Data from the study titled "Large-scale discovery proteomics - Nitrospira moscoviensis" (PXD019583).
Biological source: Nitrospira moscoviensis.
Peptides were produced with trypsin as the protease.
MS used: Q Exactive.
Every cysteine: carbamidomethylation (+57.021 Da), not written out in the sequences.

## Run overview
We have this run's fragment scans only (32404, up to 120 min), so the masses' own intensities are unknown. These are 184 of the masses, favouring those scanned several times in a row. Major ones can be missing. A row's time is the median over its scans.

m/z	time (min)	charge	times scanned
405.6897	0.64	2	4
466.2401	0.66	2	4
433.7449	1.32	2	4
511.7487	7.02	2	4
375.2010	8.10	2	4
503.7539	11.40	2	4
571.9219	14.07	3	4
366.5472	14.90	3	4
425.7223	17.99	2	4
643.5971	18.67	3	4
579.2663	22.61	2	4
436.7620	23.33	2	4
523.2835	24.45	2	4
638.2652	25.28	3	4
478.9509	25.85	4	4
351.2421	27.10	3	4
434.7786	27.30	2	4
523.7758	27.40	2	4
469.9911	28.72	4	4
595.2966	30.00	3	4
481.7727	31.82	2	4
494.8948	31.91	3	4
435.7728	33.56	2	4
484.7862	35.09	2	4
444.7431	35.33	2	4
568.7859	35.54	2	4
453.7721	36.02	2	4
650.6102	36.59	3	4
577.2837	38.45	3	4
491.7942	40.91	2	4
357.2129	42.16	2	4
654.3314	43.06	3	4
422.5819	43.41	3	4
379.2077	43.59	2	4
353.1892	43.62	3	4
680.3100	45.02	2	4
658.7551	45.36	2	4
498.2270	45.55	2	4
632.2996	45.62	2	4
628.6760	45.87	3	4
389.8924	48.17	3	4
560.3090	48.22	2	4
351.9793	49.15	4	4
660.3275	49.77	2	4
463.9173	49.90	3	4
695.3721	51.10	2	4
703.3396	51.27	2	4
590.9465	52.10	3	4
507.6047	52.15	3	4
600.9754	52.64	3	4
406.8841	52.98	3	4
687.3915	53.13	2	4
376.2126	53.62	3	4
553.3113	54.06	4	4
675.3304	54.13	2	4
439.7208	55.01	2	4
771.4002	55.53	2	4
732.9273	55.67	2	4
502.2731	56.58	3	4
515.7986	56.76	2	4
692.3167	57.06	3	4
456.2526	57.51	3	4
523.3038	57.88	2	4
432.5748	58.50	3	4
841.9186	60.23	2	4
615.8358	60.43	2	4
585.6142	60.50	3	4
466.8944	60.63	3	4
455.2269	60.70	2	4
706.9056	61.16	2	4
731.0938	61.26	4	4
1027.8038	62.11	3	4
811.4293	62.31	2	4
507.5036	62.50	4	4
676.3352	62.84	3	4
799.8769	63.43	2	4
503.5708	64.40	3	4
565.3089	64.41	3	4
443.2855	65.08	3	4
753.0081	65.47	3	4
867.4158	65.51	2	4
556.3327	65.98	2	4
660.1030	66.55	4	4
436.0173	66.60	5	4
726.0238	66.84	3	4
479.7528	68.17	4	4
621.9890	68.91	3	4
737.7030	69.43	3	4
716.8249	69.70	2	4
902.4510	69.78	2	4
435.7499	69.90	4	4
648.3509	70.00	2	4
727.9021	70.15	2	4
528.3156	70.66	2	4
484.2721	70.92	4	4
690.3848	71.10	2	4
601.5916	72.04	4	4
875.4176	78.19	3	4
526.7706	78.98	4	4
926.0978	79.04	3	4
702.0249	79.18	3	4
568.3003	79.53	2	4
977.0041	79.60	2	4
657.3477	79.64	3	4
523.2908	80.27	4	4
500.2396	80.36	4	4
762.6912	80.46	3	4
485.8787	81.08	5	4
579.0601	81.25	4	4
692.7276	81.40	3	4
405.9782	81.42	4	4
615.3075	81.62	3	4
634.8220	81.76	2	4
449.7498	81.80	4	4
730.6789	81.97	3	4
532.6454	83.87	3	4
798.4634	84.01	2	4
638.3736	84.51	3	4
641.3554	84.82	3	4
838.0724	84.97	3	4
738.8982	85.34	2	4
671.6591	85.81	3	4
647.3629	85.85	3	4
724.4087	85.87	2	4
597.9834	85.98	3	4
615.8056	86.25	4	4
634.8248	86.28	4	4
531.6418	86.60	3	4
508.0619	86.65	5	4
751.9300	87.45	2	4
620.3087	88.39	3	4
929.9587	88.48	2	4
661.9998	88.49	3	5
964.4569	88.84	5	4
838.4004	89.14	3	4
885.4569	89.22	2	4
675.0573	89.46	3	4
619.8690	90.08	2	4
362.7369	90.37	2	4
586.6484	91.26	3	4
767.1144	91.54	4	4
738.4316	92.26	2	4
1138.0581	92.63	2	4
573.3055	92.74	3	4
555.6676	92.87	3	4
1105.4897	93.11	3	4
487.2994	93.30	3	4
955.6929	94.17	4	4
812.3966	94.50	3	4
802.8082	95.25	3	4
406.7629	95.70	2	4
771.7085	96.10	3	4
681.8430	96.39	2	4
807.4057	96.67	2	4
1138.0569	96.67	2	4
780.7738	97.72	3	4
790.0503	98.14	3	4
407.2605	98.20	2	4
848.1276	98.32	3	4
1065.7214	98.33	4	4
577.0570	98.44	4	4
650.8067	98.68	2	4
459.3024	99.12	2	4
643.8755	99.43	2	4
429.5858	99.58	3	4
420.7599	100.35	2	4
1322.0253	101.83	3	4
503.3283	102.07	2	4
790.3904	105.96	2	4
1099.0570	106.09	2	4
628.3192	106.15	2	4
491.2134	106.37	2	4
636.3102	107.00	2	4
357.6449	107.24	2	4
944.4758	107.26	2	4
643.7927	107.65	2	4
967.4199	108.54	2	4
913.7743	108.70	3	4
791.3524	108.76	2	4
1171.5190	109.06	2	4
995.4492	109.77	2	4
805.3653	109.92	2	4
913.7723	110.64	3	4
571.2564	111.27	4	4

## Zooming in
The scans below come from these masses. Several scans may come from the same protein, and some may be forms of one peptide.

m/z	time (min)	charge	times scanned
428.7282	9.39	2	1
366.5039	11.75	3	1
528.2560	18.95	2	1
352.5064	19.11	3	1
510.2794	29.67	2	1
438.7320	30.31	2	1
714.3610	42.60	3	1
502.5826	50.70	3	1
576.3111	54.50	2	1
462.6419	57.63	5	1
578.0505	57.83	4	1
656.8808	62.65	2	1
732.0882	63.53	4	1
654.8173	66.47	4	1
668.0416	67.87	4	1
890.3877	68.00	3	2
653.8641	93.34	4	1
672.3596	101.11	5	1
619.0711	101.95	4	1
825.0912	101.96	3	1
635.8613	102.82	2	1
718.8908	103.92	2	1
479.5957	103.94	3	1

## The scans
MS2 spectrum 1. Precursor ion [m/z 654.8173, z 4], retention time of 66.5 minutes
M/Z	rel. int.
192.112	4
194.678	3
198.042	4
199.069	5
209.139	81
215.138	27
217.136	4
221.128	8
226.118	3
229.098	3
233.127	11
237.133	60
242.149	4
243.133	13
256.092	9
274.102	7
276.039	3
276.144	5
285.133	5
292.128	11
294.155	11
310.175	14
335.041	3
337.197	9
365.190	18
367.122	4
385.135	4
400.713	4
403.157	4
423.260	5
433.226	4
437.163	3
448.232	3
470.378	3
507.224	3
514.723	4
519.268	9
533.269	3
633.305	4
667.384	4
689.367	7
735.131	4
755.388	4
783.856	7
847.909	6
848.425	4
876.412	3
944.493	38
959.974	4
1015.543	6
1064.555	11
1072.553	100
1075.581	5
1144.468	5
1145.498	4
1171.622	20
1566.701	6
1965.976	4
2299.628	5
Ion assignments: 310.175 is y2 +YK | 423.260 is y3 +I | 667.384 is y5 +IM | 1064.555 is y8 +PYH | 1566.701 is y12 | 783.856 is y12(2+) | 847.909 is y13(2+) +K | 243.133 is b2 +IE | 959.974 is y15-NH3(2+) | 215.138 is a2
Rank 1: IEGSEYQLKPMNCPYHIMIYK at M+2 (confidence 0.90)
Source protein: Threonine--tRNA ligase (thrS, A0A0K2G831)

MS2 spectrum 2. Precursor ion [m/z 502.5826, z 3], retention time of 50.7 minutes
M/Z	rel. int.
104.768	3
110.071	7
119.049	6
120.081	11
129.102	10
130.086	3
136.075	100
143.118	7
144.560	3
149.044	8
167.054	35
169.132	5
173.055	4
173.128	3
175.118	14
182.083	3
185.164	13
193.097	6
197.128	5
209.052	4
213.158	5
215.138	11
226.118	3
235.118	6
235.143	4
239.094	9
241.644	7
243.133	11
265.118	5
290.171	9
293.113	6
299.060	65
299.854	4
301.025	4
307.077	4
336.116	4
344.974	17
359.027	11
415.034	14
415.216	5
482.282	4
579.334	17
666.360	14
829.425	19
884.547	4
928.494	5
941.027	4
Ion assignments: 175.118 is y1 +R | 482.282 is y4 +HVA | 241.644 is y4(2+) | 579.334 is y5 +P | 290.171 is y5(2+) | 666.360 is y6 +S | 829.425 is y7 +Y | 415.216 is y7(2+) | 928.494 is y8 +V | 173.055 is b2 +DG | 336.116 is b3 +Y | 110.071 is Imm-H | 136.075 is Imm-Y
Rank 1: DGYELVYSPHVAR (confidence 0.99)
Source protein: Threonine--tRNA ligase (thrS, A0A0K2G831)

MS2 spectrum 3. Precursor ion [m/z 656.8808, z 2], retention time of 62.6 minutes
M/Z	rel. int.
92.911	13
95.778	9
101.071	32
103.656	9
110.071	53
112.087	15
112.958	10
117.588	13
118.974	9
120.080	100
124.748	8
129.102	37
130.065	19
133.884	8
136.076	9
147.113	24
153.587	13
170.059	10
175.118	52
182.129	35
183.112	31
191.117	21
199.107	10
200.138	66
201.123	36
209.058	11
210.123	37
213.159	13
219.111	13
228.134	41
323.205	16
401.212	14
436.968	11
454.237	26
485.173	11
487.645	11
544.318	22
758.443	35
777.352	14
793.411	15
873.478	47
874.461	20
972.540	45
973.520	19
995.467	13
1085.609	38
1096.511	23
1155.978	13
Ion assignments: 175.118 is y1 +R | 544.318 is y4 +LQQ | 758.443 is y6 +TI | 873.478 is y7 +D | 972.540 is y8 +V | 228.134 is b2 +QV | 210.123 is b2-H2O | 323.205 is b3-H2O | 101.071 is a1 | 200.138 is a2 | 112.087 is Imm-R-NH3
Rank 1: QVIVDTILQQR (confidence 0.99)
Source protein: Phosphodiesterase/alkaline phosphatase D (NITMOv2_0926, A0A0K2G8U6)

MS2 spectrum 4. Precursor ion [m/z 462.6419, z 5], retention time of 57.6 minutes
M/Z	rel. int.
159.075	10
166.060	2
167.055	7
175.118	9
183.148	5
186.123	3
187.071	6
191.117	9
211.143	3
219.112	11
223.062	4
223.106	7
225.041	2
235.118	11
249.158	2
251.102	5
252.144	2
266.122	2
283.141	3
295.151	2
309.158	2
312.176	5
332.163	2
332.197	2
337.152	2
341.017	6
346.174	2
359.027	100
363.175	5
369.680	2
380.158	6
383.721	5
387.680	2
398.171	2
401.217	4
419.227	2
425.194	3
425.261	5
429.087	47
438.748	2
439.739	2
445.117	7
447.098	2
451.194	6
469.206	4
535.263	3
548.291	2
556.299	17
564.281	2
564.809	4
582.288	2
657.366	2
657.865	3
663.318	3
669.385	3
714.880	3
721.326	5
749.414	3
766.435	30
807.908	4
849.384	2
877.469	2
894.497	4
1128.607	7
Ion assignments: 175.118 is y1 +R | 312.176 is y2 +H | 425.261 is y3 +I | 556.299 is y4 +M | 669.385 is y5 +I | 766.435 is y6 +P | 383.721 is y6(2+) | 894.497 is y7 +Q | 1128.607 is y9 +PH | 564.809 is y9(2+) | 657.366 is y11(2+) +GK | 714.880 is y12(2+) +D | 807.908 is y14(2+) +GE | 219.112 is b2 +FA | 332.197 is b3 +L | 419.227 is b4 +S | 582.288 is b5 +Y | 295.151 is y2-NH3 | 749.414 is y6-NH3 | 877.469 is y7-NH3 | 401.217 is b4-H2O | 564.281 is b5-H2O | 191.117 is a2 | 363.175 is int(PHQ) | 657.865 is y11(2+) iso1
Rank 1: FALSYIGEDGKPHQPIMIHR (confidence 0.99)
Source protein: Threonine--tRNA ligase (thrS, A0A0K2G831)

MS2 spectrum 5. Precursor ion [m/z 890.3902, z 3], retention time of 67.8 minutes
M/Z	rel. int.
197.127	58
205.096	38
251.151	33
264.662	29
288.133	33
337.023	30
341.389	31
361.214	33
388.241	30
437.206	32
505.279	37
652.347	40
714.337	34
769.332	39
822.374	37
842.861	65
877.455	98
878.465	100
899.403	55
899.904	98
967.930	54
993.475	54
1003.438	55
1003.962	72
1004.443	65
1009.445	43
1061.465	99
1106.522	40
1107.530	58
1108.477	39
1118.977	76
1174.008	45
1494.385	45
Ion assignments: 361.214 is y3 +VSR | 1009.445 is y8 | 769.332 is y12(2+) | 842.861 is y13(2+) +F | 899.403 is y14(2+) +L | 967.930 is y15(2+) +H | 1003.438 is y16(2+) +A | 205.096 is b2 +GF | 1174.008 is y19-NH3(2+) | 288.133 is b3-H2O | 899.904 is y14(2+) iso1
Rank 1: GFTQDDAHLFCRPDQMEMEVSR (confidence 0.90)
Source protein: Threonine--tRNA ligase (thrS, A0A0K2G831)

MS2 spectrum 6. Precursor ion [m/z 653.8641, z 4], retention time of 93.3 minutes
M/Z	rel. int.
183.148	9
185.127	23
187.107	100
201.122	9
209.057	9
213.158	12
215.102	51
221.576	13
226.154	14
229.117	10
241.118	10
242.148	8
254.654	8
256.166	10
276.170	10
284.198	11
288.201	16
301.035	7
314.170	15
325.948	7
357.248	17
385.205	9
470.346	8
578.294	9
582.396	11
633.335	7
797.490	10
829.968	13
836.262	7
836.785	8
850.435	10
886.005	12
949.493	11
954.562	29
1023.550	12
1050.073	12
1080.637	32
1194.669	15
Ion assignments: 357.248 is y3 +PIK | 582.396 is y5 +PK | 797.490 is y7 +NT | 1080.637 is y10 +PSV | 1194.669 is y11 +N | 886.005 is y16(2+) | 215.102 is b2 +DV | 314.170 is b3 +V | 385.205 is b4 +A | 850.435 is b16-NH3(2+) | 187.107 is a2 | 185.127 is int(AL) | 201.122 is int(LS) | 226.154 is int(PK) | 256.166 is int(ALA) | 276.170 is int(FK) | 284.198 is int(VAL)
Rank 1: DVVALASWLSTFKNPSVNTPKPIK (confidence 0.90)
Source protein: Putative Monoheme cytochrome c (NITMOv2_0733, A0A0K2G8I5)

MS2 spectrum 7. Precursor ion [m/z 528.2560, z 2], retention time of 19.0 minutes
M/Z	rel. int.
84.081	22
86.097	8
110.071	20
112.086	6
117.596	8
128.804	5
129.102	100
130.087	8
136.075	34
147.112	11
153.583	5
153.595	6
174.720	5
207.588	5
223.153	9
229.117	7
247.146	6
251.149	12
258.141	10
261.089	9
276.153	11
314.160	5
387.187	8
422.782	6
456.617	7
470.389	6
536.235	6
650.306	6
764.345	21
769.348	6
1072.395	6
Ion assignments: 147.112 is y1 +K | 276.153 is y2 +E | 536.235 is y4 +ME | 764.345 is y6 +DL | 129.102 is y1-H2O | 130.087 is y1-NH3 | 258.141 is y2-H2O | 387.187 is y3-H2O | 84.081 is Imm-K-NH3 | 86.097 is Imm-L/I | 136.075 is Imm-Y
Rank 1: YKDLMEEK (confidence 0.99)
Source protein: Putative Monoheme cytochrome c (NITMOv2_0733, A0A0K2G8I5)

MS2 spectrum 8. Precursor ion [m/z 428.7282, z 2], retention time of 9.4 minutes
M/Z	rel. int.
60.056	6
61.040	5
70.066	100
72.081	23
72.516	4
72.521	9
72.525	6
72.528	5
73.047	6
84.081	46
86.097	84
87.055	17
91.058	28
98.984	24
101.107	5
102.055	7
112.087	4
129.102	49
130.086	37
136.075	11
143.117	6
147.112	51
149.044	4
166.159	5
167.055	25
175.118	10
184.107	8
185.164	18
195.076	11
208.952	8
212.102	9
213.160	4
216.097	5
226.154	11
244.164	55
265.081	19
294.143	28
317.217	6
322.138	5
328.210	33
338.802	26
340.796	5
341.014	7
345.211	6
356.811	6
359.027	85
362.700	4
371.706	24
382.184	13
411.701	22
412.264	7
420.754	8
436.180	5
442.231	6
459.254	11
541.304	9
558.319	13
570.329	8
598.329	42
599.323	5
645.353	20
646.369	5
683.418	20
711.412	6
Ion assignments: 147.112 is y1 +K | 244.164 is y2 +P | 345.211 is y3 +T | 459.254 is y4 +N | 558.319 is y5 +V | 645.353 is y6 +S | 371.706 is y7(2+) +P | 212.102 is b2 +NP | 129.102 is y1-H2O | 130.086 is y1-NH3 | 226.154 is y2-H2O | 442.231 is y4-NH3 | 362.700 is y7-H2O(2+) | 195.076 is b2-NH3 | 87.055 is a1 | 184.107 is a2 | 70.066 is Imm-P | 72.081 is Imm-V | 84.081 is Imm-K-NH3 | 101.107 is Imm-K
Rank 1: NPSVNTPK (confidence 0.99)
Source protein: Putative Monoheme cytochrome c (NITMOv2_0733, A0A0K2G8I5)

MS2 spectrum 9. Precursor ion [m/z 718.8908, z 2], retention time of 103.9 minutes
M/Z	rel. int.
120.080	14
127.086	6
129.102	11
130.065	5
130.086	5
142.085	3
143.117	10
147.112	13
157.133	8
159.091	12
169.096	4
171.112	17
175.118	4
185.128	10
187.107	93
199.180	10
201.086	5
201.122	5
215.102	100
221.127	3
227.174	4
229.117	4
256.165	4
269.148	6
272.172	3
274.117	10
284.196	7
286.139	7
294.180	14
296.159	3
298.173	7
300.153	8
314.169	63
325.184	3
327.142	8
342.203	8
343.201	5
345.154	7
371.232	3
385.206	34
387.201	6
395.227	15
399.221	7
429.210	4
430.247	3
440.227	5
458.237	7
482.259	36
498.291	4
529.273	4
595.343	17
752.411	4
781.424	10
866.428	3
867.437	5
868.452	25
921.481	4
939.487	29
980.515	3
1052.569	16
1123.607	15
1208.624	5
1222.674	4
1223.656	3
Relative to scan 6, the neutral mass is about 1175.66 Da lighter. The peaks in common include scan 6's b2, b3 and b4.
Ion assignments: 147.112 is y1 +K | 294.180 is y2 +F | 395.227 is y3 +T | 482.259 is y4 +S | 595.343 is y5 +L | 781.424 is y6 +W | 868.452 is y7 +S | 939.487 is y8 +A | 1052.569 is y9 +L | 1123.607 is y10 +A | 1222.674 is y11 +V | 215.102 is b2 +DV | 314.169 is b3 +V | 385.206 is b4 +A | 498.291 is b5 +L | 129.102 is y1-H2O | 130.086 is y1-NH3 | 921.481 is y8-H2O | 296.159 is b3-H2O | 187.107 is a2 | 143.117 is int(VA-CO) | 157.133 is int(AL-CO) | 171.112 is int(VA) | 185.128 is int(AL) | 201.122 is int(LS) | 256.165 is int(ALA) | 274.117 is int(SW) | 284.196 is int(VAL) | 327.142 is int(ASW-H2O) | 345.154 is int(ASW) | 387.201 is int(SWL) | 458.237 is int(LASW) | 120.080 is Imm-F | 159.091 is Imm-W
Rank 1: DVVALASWLSTFK (confidence 0.99)
Source protein: Putative Monoheme cytochrome c (NITMOv2_0733, A0A0K2G8I5)

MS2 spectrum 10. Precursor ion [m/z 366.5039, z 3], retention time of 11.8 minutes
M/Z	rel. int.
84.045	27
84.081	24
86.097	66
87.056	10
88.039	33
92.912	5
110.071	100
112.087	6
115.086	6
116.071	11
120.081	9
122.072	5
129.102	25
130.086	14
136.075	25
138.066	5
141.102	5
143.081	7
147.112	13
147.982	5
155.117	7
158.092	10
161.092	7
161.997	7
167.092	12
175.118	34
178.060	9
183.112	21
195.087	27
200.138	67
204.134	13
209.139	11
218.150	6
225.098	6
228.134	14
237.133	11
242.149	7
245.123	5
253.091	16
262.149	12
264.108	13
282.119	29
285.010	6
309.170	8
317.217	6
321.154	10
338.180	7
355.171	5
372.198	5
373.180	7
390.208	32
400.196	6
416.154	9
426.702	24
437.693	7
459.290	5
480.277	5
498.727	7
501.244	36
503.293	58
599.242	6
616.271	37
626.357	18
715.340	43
Ion assignments: 175.118 is y1 +R | 338.180 is y2 +Y | 501.244 is y3 +Y | 616.271 is y4 +D | 715.340 is y5 +V | 426.702 is y6(2+) +H | 498.727 is y8(2+) +SG | 158.092 is y1-NH3 | 321.154 is y2-NH3 | 599.242 is y4-NH3 | 161.092 is a2 | 264.108 is int(SGH-H2O) | 282.119 is int(SGH) | 88.039 is Imm-D | 110.071 is Imm-H | 112.087 is Imm-R-NH3 | 136.075 is Imm-Y
Rank 1: TSGHVDYYR (confidence 0.99)
Source protein: Threonine--tRNA ligase (thrS, A0A0K2G831)

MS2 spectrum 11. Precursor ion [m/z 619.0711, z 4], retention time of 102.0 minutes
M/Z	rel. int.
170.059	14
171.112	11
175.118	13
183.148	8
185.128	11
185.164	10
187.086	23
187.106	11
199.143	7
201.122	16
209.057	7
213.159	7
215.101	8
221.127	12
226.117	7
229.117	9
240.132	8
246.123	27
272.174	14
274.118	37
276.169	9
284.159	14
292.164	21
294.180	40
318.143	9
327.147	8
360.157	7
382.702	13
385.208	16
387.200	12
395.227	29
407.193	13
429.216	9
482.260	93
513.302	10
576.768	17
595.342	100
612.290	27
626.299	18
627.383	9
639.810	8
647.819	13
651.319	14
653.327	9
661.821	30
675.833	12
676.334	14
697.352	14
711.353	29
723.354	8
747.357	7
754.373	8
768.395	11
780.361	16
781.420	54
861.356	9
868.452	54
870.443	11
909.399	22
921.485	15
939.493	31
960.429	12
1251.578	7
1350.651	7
Compared with scan 9, the neutral mass is about 1036.49 Da heavier. Shared peaks include scan 9's y2, y3, y4, y5, y6, y7 and y8. Moved by the same mass: that scan's b2 to 1251.578 (b10 here), b3 to 1350.651 (b11 here).
Ion assignments: 294.180 is y2 +FK | 395.227 is y3 +T | 482.260 is y4 +S | 595.342 is y5 +L | 781.420 is y6 +W | 868.452 is y7 +S | 939.493 is y8 +A | 292.164 is b2 +YK | 407.193 is b3 +D | 651.319 is b5 +LM | 780.361 is b6 +E | 909.399 is b7 +E | 576.768 is b9(2+) +KD | 1251.578 is b10 +V | 626.299 is b10(2+) | 1350.651 is b11 +V | 675.833 is b11(2+) | 711.353 is b12(2+) +A | 276.169 is y2-H2O | 382.702 is y6-NH3(2+) | 921.485 is y8-H2O | 171.112 is int(VA) | 185.128 is int(AL) | 187.106 is int(DV-CO) | 199.143 is int(VV) | 201.122 is int(LS) | 215.101 is int(DV) | 229.117 is int(DL) | 246.123 is int(SW-CO) | 274.118 is int(SW) | 360.157 is int(DLM) | 385.208 is int(DVVA) | 387.200 is int(SWL) | 676.334 is b11(2+) iso1
Rank 1: YKDLMEEKDVVALASWLSTFK (confidence 0.99)
Source protein: Putative Monoheme cytochrome c (NITMOv2_0733, A0A0K2G8I5)

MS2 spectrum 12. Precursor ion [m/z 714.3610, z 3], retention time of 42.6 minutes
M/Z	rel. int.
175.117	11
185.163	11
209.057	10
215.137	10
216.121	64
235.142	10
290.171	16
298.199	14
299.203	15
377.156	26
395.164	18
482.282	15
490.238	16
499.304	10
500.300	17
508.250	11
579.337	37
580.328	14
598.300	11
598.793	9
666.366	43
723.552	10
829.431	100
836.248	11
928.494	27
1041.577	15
Against scan 2, the neutral mass is about 635.34 Da heavier. The peaks in common include that scan's y1, y4, y5, y5(2+), y6, y7 and y8.
Ion assignments: 175.117 is y1 +R | 482.282 is y4 +HVA | 579.337 is y5 +P | 290.171 is y5(2+) | 666.366 is y6 +S | 829.431 is y7 +Y | 928.494 is y8 +V | 1041.577 is y9 +L | 395.164 is b3 +EQH | 508.250 is b4 +I | 377.156 is b3-H2O | 490.238 is b4-H2O
Rank 1: EQHIKDGYELVYSPHVAR (confidence 0.99)
Source protein: Threonine--tRNA ligase (thrS, A0A0K2G831)

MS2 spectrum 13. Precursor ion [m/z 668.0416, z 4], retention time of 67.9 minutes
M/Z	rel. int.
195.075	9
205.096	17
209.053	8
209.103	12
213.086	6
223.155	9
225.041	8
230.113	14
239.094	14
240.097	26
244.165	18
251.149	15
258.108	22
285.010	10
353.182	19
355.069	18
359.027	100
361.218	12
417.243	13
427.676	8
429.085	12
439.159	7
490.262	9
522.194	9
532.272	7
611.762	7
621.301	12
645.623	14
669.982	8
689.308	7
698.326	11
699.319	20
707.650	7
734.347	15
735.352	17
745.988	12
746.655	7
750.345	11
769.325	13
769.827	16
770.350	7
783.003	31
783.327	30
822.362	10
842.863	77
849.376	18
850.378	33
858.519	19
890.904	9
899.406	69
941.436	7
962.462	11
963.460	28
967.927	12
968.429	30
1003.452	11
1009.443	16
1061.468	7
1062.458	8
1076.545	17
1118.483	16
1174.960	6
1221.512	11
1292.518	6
Same neutral mass as scan 5, at another charge and at about the same time. Recurring here: that scan's b2, y3, y8, y12(2+), y13(2+), y14(2+), y15(2+) and y16(2+).
Ion assignments: 361.218 is y3 +VSR | 490.262 is y4 +E | 621.301 is y5 +M | 750.345 is y6 +E | 1009.443 is y8 +QM | 1221.512 is y10 +PD | 689.308 is y11(2+) +R | 769.325 is y12(2+) +C | 842.863 is y13(2+) +F | 899.406 is y14(2+) +L | 967.927 is y15(2+) +H | 645.623 is y15(3+) | 1003.452 is y16(2+) +A | 707.650 is y17(3+) +D | 1118.483 is y18(2+) +D | 745.988 is y18(3+) | 822.362 is y20(3+) +TQ | 205.096 is b2 +GF | 1292.518 is b11 | 890.904 is y14-NH3(2+) | 427.676 is b8-H2O(2+) | 439.159 is int(DDAH) | 769.827 is y12(2+) iso1
Rank 1: GFTQDDAHLFCRPDQMEMEVSR (confidence 0.99)
Source protein: Threonine--tRNA ligase (thrS, A0A0K2G831)

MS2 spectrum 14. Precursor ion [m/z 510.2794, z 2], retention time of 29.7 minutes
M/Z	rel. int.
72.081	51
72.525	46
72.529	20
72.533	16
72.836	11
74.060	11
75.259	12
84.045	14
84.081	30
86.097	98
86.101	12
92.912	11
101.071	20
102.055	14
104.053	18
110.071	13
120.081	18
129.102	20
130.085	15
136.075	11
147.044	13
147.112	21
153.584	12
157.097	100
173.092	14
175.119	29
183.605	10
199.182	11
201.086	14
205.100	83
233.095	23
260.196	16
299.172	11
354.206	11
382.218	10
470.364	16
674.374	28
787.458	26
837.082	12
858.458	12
Ion assignments: 147.112 is y1 +K | 260.196 is y2 +L | 674.374 is y6 | 787.458 is y7 +L | 233.095 is b2 +TM | 129.102 is y1-H2O | 130.085 is y1-NH3 | 74.060 is a1 | 205.100 is a2 | 84.045 is Imm-Q-NH3 | 84.081 is Imm-K-NH3 | 86.097 is Imm-L/I | 101.071 is Imm-Q | 104.053 is Imm-M
Rank 1: TMLGQTQLK (confidence 0.99)
Source protein: Phosphodiesterase/alkaline phosphatase D (NITMOv2_0926, A0A0K2G8U6)

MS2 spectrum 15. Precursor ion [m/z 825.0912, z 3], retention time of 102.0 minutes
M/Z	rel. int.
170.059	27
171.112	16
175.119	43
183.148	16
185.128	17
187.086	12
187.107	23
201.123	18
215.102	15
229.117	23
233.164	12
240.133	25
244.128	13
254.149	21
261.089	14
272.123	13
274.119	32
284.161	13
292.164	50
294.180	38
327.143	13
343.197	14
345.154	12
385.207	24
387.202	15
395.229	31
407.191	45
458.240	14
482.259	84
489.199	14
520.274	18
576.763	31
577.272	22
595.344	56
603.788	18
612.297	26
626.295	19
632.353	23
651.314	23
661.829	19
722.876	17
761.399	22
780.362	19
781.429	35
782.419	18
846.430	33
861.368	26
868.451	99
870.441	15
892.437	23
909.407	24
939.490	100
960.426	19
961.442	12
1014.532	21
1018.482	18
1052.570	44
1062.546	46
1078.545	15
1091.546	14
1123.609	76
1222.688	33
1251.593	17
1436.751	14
Same neutral mass as scan 11, in a different charge state and at about the same time. The peaks in common include scan 11's b10(2+), y2, y3, y4, y5, y6, y7 and y8.
Ion assignments: 294.180 is y2 +FK | 395.229 is y3 +T | 482.259 is y4 +S | 595.344 is y5 +L | 781.429 is y6 +W | 868.451 is y7 +S | 939.490 is y8 +A | 1052.570 is y9 +L | 1123.609 is y10 +A | 1222.688 is y11 +V | 1091.546 is y19(2+) | 292.164 is b2 +YK | 407.191 is b3 +D | 520.274 is b4 +L | 651.314 is b5 +M | 780.362 is b6 +E | 909.407 is b7 +E | 576.763 is b9(2+) +KD | 1251.593 is b10 +V | 626.295 is b10(2+) | 171.112 is int(VA) | 185.128 is int(AL) | 187.107 is int(DV-CO) | 201.123 is int(LS) | 215.102 is int(DV) | 229.117 is int(DL) | 244.128 is int(KD) | 261.089 is int(ME) | 274.119 is int(SW) | 327.143 is int(ASW-H2O) | 343.197 is int(KDV) | 345.154 is int(ASW) | 385.207 is int(DVVA) | 387.202 is int(SWL) | 458.240 is int(LASW) | 489.199 is int(DLME)
Rank 1: YKDLMEEKDVVALASWLSTFK (confidence 0.99)
Source protein: Putative Monoheme cytochrome c (NITMOv2_0733, A0A0K2G8I5)

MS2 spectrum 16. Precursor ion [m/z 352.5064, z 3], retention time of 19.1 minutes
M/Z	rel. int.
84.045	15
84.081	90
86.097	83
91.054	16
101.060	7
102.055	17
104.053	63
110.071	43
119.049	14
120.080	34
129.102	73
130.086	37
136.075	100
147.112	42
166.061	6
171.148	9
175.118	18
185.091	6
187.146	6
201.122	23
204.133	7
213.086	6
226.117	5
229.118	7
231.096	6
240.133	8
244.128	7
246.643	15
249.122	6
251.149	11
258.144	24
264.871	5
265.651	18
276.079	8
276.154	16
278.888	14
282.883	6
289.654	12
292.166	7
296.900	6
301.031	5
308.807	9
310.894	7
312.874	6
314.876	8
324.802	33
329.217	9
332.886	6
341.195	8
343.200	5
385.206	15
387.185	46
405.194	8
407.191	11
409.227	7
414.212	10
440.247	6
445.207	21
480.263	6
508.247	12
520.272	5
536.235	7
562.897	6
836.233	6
Same neutral mass as scan 7, in a different charge state and at about the same time. Recurring here: scan 7's y1, y2 and y4.
Ion assignments: 147.112 is y1 +K | 276.154 is y2 +E | 405.194 is y3 +E | 536.235 is y4 +M | 292.166 is b2 +YK | 407.191 is b3 +D | 520.272 is b4 +L | 129.102 is y1-H2O | 130.086 is y1-NH3 | 258.144 is y2-H2O | 387.185 is y3-H2O | 84.045 is Imm-E-H2O | 84.081 is Imm-K-NH3 | 86.097 is Imm-L/I | 102.055 is Imm-E | 104.053 is Imm-M | 136.075 is Imm-Y
Rank 1: YKDLMEEK (confidence 0.99)
Source protein: Putative Monoheme cytochrome c (NITMOv2_0733, A0A0K2G8I5)

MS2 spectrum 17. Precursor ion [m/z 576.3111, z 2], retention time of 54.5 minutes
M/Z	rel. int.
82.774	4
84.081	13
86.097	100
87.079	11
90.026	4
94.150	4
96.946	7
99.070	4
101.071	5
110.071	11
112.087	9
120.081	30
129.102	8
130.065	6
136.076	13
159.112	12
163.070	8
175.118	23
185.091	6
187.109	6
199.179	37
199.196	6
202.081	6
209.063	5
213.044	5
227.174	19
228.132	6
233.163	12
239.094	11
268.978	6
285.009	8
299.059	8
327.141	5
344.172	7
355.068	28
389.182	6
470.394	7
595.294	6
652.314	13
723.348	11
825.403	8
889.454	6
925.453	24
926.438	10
Ion assignments: 175.118 is y1 +R | 595.294 is y4 +AYW | 652.314 is y5 +G | 723.348 is y6 +A | 925.453 is y8 +TT | 227.174 is b2 +LL | 344.172 is y2-NH3 | 199.179 is a2 | 86.097 is Imm-L/I | 112.087 is Imm-R-NH3 | 136.076 is Imm-Y
Rank 1: LLTTAGAYWR (confidence 0.99)
Source protein: Threonine--tRNA ligase (thrS, A0A0K2G831)

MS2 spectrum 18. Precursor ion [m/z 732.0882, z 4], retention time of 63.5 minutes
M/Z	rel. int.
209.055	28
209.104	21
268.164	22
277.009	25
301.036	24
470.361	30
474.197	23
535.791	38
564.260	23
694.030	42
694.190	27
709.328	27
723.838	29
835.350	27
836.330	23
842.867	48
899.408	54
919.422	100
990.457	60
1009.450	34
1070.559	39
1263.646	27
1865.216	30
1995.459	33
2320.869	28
Ion assignments: 1009.450 is y8 | 842.867 is y13(2+) | 899.408 is y14(2+) +L | 919.422 is b8 | 990.457 is b9 +A | 564.260 is b10(2+) +H
Rank 1: VRGFTQDDAHLFCRPDQMEMEVSR at M+1 (confidence 0.60)
Source protein: Threonine--tRNA ligase (thrS, A0A0K2G831), if the peptide is right

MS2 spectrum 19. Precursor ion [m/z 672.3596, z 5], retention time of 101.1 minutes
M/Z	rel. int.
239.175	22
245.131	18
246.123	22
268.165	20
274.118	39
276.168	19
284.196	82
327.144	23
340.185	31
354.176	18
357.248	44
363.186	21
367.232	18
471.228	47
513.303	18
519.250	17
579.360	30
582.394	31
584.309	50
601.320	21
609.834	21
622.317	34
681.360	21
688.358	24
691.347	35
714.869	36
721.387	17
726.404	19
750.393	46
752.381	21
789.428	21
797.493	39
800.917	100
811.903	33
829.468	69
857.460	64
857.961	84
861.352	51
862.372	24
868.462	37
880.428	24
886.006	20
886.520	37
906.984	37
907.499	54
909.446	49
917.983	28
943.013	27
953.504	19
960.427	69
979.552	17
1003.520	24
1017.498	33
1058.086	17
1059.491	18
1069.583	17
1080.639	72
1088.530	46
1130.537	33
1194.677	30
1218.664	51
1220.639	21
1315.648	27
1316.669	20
Relative to scan 6, this peptide measures about 745.33 Da heavier. The peaks in common include scan 6's y3, y5, y7, y10, y11 and y16(2+). Shifted by that mass: that scan's b2 to 960.427 (b8 here), b3 to 1059.491 (b9 here), b4 to 1130.537 (b10 here).
Ion assignments: 357.248 is y3 +PIK | 582.394 is y5 +PK | 797.493 is y7 +NT | 1080.639 is y10 +PSV | 1194.677 is y11 +N | 829.468 is y15(2+) | 886.006 is y16(2+) +L | 1058.086 is y19(2+) +ASW | 861.352 is b7 | 960.427 is b8 +V | 1059.491 is b9 +V | 1130.537 is b10 +A | 622.317 is b11(2+) +L | 284.196 is int(VAL)
Rank 1: DLMEEKDVVALASWLSTFKNPSVNTPKPIK (confidence 0.90)
Source protein: Putative Monoheme cytochrome c (NITMOv2_0733, A0A0K2G8I5)

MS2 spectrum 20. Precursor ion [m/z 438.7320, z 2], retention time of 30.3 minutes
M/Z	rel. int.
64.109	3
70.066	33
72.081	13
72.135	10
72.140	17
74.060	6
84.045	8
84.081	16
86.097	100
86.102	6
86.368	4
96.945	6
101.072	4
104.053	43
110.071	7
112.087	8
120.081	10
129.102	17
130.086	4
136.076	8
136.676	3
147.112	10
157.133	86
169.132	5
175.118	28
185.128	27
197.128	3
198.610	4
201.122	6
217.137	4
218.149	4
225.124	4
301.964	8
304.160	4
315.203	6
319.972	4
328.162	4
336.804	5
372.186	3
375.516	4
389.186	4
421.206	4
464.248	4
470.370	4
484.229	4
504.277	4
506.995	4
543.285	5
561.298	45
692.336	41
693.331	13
Ion assignments: 175.118 is y1 +R | 304.160 is y2 +E | 504.277 is y4 +SI | 561.298 is y5 +G | 692.336 is y6 +M | 185.128 is b2 +AL | 543.285 is y5-H2O | 157.133 is a2 | 201.122 is int(SI) | 389.186 is int(LMGS) | 84.045 is Imm-E-H2O | 86.097 is Imm-L/I | 104.053 is Imm-M | 112.087 is Imm-R-NH3
Rank 1: ALMGSIER (confidence 0.99)
Source protein: Threonine--tRNA ligase (thrS, A0A0K2G831)

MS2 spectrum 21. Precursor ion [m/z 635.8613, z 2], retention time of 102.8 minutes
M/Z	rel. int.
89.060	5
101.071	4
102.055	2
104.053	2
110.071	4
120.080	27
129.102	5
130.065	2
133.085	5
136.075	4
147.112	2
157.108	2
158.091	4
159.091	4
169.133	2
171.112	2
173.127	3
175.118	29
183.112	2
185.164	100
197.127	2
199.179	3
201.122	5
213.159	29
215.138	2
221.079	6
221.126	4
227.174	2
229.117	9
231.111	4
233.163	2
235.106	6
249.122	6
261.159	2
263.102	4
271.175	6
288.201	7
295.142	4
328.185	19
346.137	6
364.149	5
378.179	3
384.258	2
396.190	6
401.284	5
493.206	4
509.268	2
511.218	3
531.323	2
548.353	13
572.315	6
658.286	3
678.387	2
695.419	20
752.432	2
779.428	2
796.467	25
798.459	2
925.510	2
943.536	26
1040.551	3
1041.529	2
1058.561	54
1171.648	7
Ion assignments: 175.118 is y1 +R | 288.201 is y2 +L | 401.284 is y3 +I | 548.353 is y4 +F | 695.419 is y5 +F | 796.467 is y6 +T | 943.536 is y7 +F | 1058.561 is y8 +D | 1171.648 is y9 +L | 213.159 is b2 +VL | 328.185 is b3 +D | 157.108 is y1-H2O | 158.091 is y1-NH3 | 271.175 is y2-NH3 | 384.258 is y3-NH3 | 531.323 is y4-NH3 | 678.387 is y5-NH3 | 1040.551 is y8-H2O | 1041.529 is y8-NH3 | 185.164 is a2 | 199.179 is int(IL-CO) | 201.122 is int(LD-CO) | 221.126 is int(FT-CO) | 227.174 is int(IL) | 229.117 is int(LD) | 231.111 is int(FT-H2O) | 233.163 is int(FI-CO) | 235.106 is int(DF-CO) | 249.122 is int(FT) | 261.159 is int(FI) | 263.102 is int(DF) | 295.142 is int(FF) | 346.137 is int(DFT-H2O) | 364.149 is int(DFT) | 378.179 is int(FTF-H2O) | 396.190 is int(FTF) | 511.218 is int(DFTF) | 120.080 is Imm-F
Rank 1: VLDFTFFILR (confidence 0.99)
Source protein: Threonine--tRNA ligase (thrS, A0A0K2G831)

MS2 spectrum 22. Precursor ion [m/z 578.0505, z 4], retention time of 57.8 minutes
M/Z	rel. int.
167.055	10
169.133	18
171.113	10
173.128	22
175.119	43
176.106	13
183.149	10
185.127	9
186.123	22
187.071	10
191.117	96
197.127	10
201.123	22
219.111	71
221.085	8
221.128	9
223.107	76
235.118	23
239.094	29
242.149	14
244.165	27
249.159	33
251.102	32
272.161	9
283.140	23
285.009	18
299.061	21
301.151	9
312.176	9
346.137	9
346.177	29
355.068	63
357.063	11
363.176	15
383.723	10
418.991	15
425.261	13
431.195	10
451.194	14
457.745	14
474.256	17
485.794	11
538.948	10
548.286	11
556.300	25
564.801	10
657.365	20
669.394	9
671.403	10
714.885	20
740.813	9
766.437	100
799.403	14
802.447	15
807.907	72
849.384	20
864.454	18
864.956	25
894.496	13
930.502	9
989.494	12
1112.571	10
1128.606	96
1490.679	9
The same neutral mass as scan 4, at another charge and at about the same time. Recurring here: scan 4's y6, y6(2+), y7, y9, y9(2+), y11(2+), y12(2+) and y14(2+).
Ion assignments: 175.119 is y1 +R | 312.176 is y2 +H | 425.261 is y3 +I | 556.300 is y4 +M | 669.394 is y5 +I | 766.437 is y6 +P | 383.723 is y6(2+) | 894.496 is y7 +Q | 1128.606 is y9 +PH | 564.801 is y9(2+) | 657.365 is y11(2+) +GK | 714.885 is y12(2+) +D | 807.907 is y14(2+) +GE | 538.948 is y14(3+) | 864.454 is y15(2+) +I | 989.494 is y17(2+) +SY | 219.111 is b2 +FA | 799.403 is y14-NH3(2+) | 191.117 is a2 | 171.113 is int(IG) | 173.128 is int(LS-CO) | 185.127 is int(AL) | 186.123 is int(GK) | 187.071 is int(GE) | 201.123 is int(LS) | 223.107 is int(SY-CO) | 235.118 is int(PH) | 251.102 is int(SY) | 272.161 is int(ALS) | 301.151 is int(DGK) | 363.176 is int(PHQ) | 864.956 is y15(2+) iso1
Rank 1: FALSYIGEDGKPHQPIMIHR (confidence 0.99)
Source protein: Threonine--tRNA ligase (thrS, A0A0K2G831)

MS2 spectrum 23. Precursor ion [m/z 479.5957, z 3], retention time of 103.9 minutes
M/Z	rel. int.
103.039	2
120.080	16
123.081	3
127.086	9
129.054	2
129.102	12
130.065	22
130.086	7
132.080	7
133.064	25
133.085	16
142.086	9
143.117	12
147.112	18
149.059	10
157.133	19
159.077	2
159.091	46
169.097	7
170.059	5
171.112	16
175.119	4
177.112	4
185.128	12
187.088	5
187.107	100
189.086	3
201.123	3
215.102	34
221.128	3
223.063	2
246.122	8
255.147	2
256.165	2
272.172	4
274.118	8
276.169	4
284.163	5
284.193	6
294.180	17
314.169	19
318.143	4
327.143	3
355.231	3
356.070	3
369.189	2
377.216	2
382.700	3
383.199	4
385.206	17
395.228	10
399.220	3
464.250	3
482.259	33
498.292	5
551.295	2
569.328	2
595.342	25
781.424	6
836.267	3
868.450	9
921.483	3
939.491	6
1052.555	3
The same neutral mass as scan 9, at another charge and at about the same time. Shared peaks include that scan's y1, y2, y3, y4, y5, y6, y7 and y8.
Ion assignments: 147.112 is y1 +K | 294.180 is y2 +F | 395.228 is y3 +T | 482.259 is y4 +S | 595.342 is y5 +L | 781.424 is y6 +W | 868.450 is y7 +S | 939.491 is y8 +A | 215.102 is b2 +DV | 314.169 is b3 +V | 385.206 is b4 +A | 498.292 is b5 +L | 569.328 is b6 +A | 129.102 is y1-H2O | 130.086 is y1-NH3 | 276.169 is y2-H2O | 377.216 is y3-H2O | 464.250 is y4-H2O | 382.700 is y6-NH3(2+) | 921.483 is y8-H2O | 187.107 is a2 | 143.117 is int(VA-CO) | 157.133 is int(AL-CO) | 159.077 is int(AS) | 171.112 is int(VA) | 185.128 is int(AL) | 189.086 is int(ST) | 201.123 is int(LS) | 246.122 is int(SW-CO) | 256.165 is int(ALA) | 274.118 is int(SW) | 284.193 is int(VAL) | 355.231 is int(VALA) | 120.080 is Imm-F | 159.091 is Imm-W
Rank 1: DVVALASWLSTFK (confidence 0.99)
Source protein: Putative Monoheme cytochrome c (NITMOv2_0733, A0A0K2G8I5)

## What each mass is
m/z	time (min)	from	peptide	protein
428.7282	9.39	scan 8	NPSVNTPK	Putative Monoheme cytochrome c (A0A0K2G8I5)
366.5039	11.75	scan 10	TSGHVDYYR	thrS
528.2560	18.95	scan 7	YKDLMEEK	Putative Monoheme cytochrome c (A0A0K2G8I5)
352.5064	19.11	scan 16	YKDLMEEK	Putative Monoheme cytochrome c (A0A0K2G8I5)
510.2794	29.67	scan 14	TMLGQTQLK	Phosphodiesterase/alkaline phosphatase D (A0A0K2G8U6)
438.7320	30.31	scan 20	ALMGSIER	thrS
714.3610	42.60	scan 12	EQHIKDGYELVYSPHVAR	thrS
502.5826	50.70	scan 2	DGYELVYSPHVAR	thrS
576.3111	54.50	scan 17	LLTTAGAYWR	thrS
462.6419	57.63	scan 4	FALSYIGEDGKPHQPIMIHR	thrS
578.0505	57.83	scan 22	FALSYIGEDGKPHQPIMIHR	thrS
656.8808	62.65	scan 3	QVIVDTILQQR	Phosphodiesterase/alkaline phosphatase D (A0A0K2G8U6)
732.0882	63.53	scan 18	VRGFTQDDAHLFCRPDQMEMEVSR at M+1 (uncertain)	thrS, if the peptide is right
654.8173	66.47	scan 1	IEGSEYQLKPMNCPYHIMIYK at M+2	thrS
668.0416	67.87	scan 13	GFTQDDAHLFCRPDQMEMEVSR	thrS
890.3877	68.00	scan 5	GFTQDDAHLFCRPDQMEMEVSR	thrS
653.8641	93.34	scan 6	DVVALASWLSTFKNPSVNTPKPIK	Putative Monoheme cytochrome c (A0A0K2G8I5)
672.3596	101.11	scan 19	DLMEEKDVVALASWLSTFKNPSVNTPKPIK	Putative Monoheme cytochrome c (A0A0K2G8I5)
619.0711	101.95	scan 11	YKDLMEEKDVVALASWLSTFK	Putative Monoheme cytochrome c (A0A0K2G8I5)
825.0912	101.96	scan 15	YKDLMEEKDVVALASWLSTFK	Putative Monoheme cytochrome c (A0A0K2G8I5)
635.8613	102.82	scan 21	VLDFTFFILR	thrS
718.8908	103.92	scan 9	DVVALASWLSTFK	Putative Monoheme cytochrome c (A0A0K2G8I5)
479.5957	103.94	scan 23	DVVALASWLSTFK	Putative Monoheme cytochrome c (A0A0K2G8I5)

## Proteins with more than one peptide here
- Scans 1, 2, 4, 5, 10, 12, 13, 17, 20, 21 and 22: 9 peptides of Threonine--tRNA ligase (thrS, A0A0K2G831). These scans cover residues 196-205, 282-299, 305-313, 322-342, 378-409 and 493-520 of its 643 residues. Scan 18 may belong here too.
- Scans 3 and 14: 2 peptides of Phosphodiesterase/alkaline phosphatase D (NITMOv2_0926, A0A0K2G8U6). These scans cover residues 326-334 and 386-396 of its 491 residues.
- Scans 6, 7, 8, 9, 11, 15, 16, 19 and 23: 6 peptides of Putative Monoheme cytochrome c (NITMOv2_0733, A0A0K2G8I5). These scans cover residues 235-266 of its 268 residues.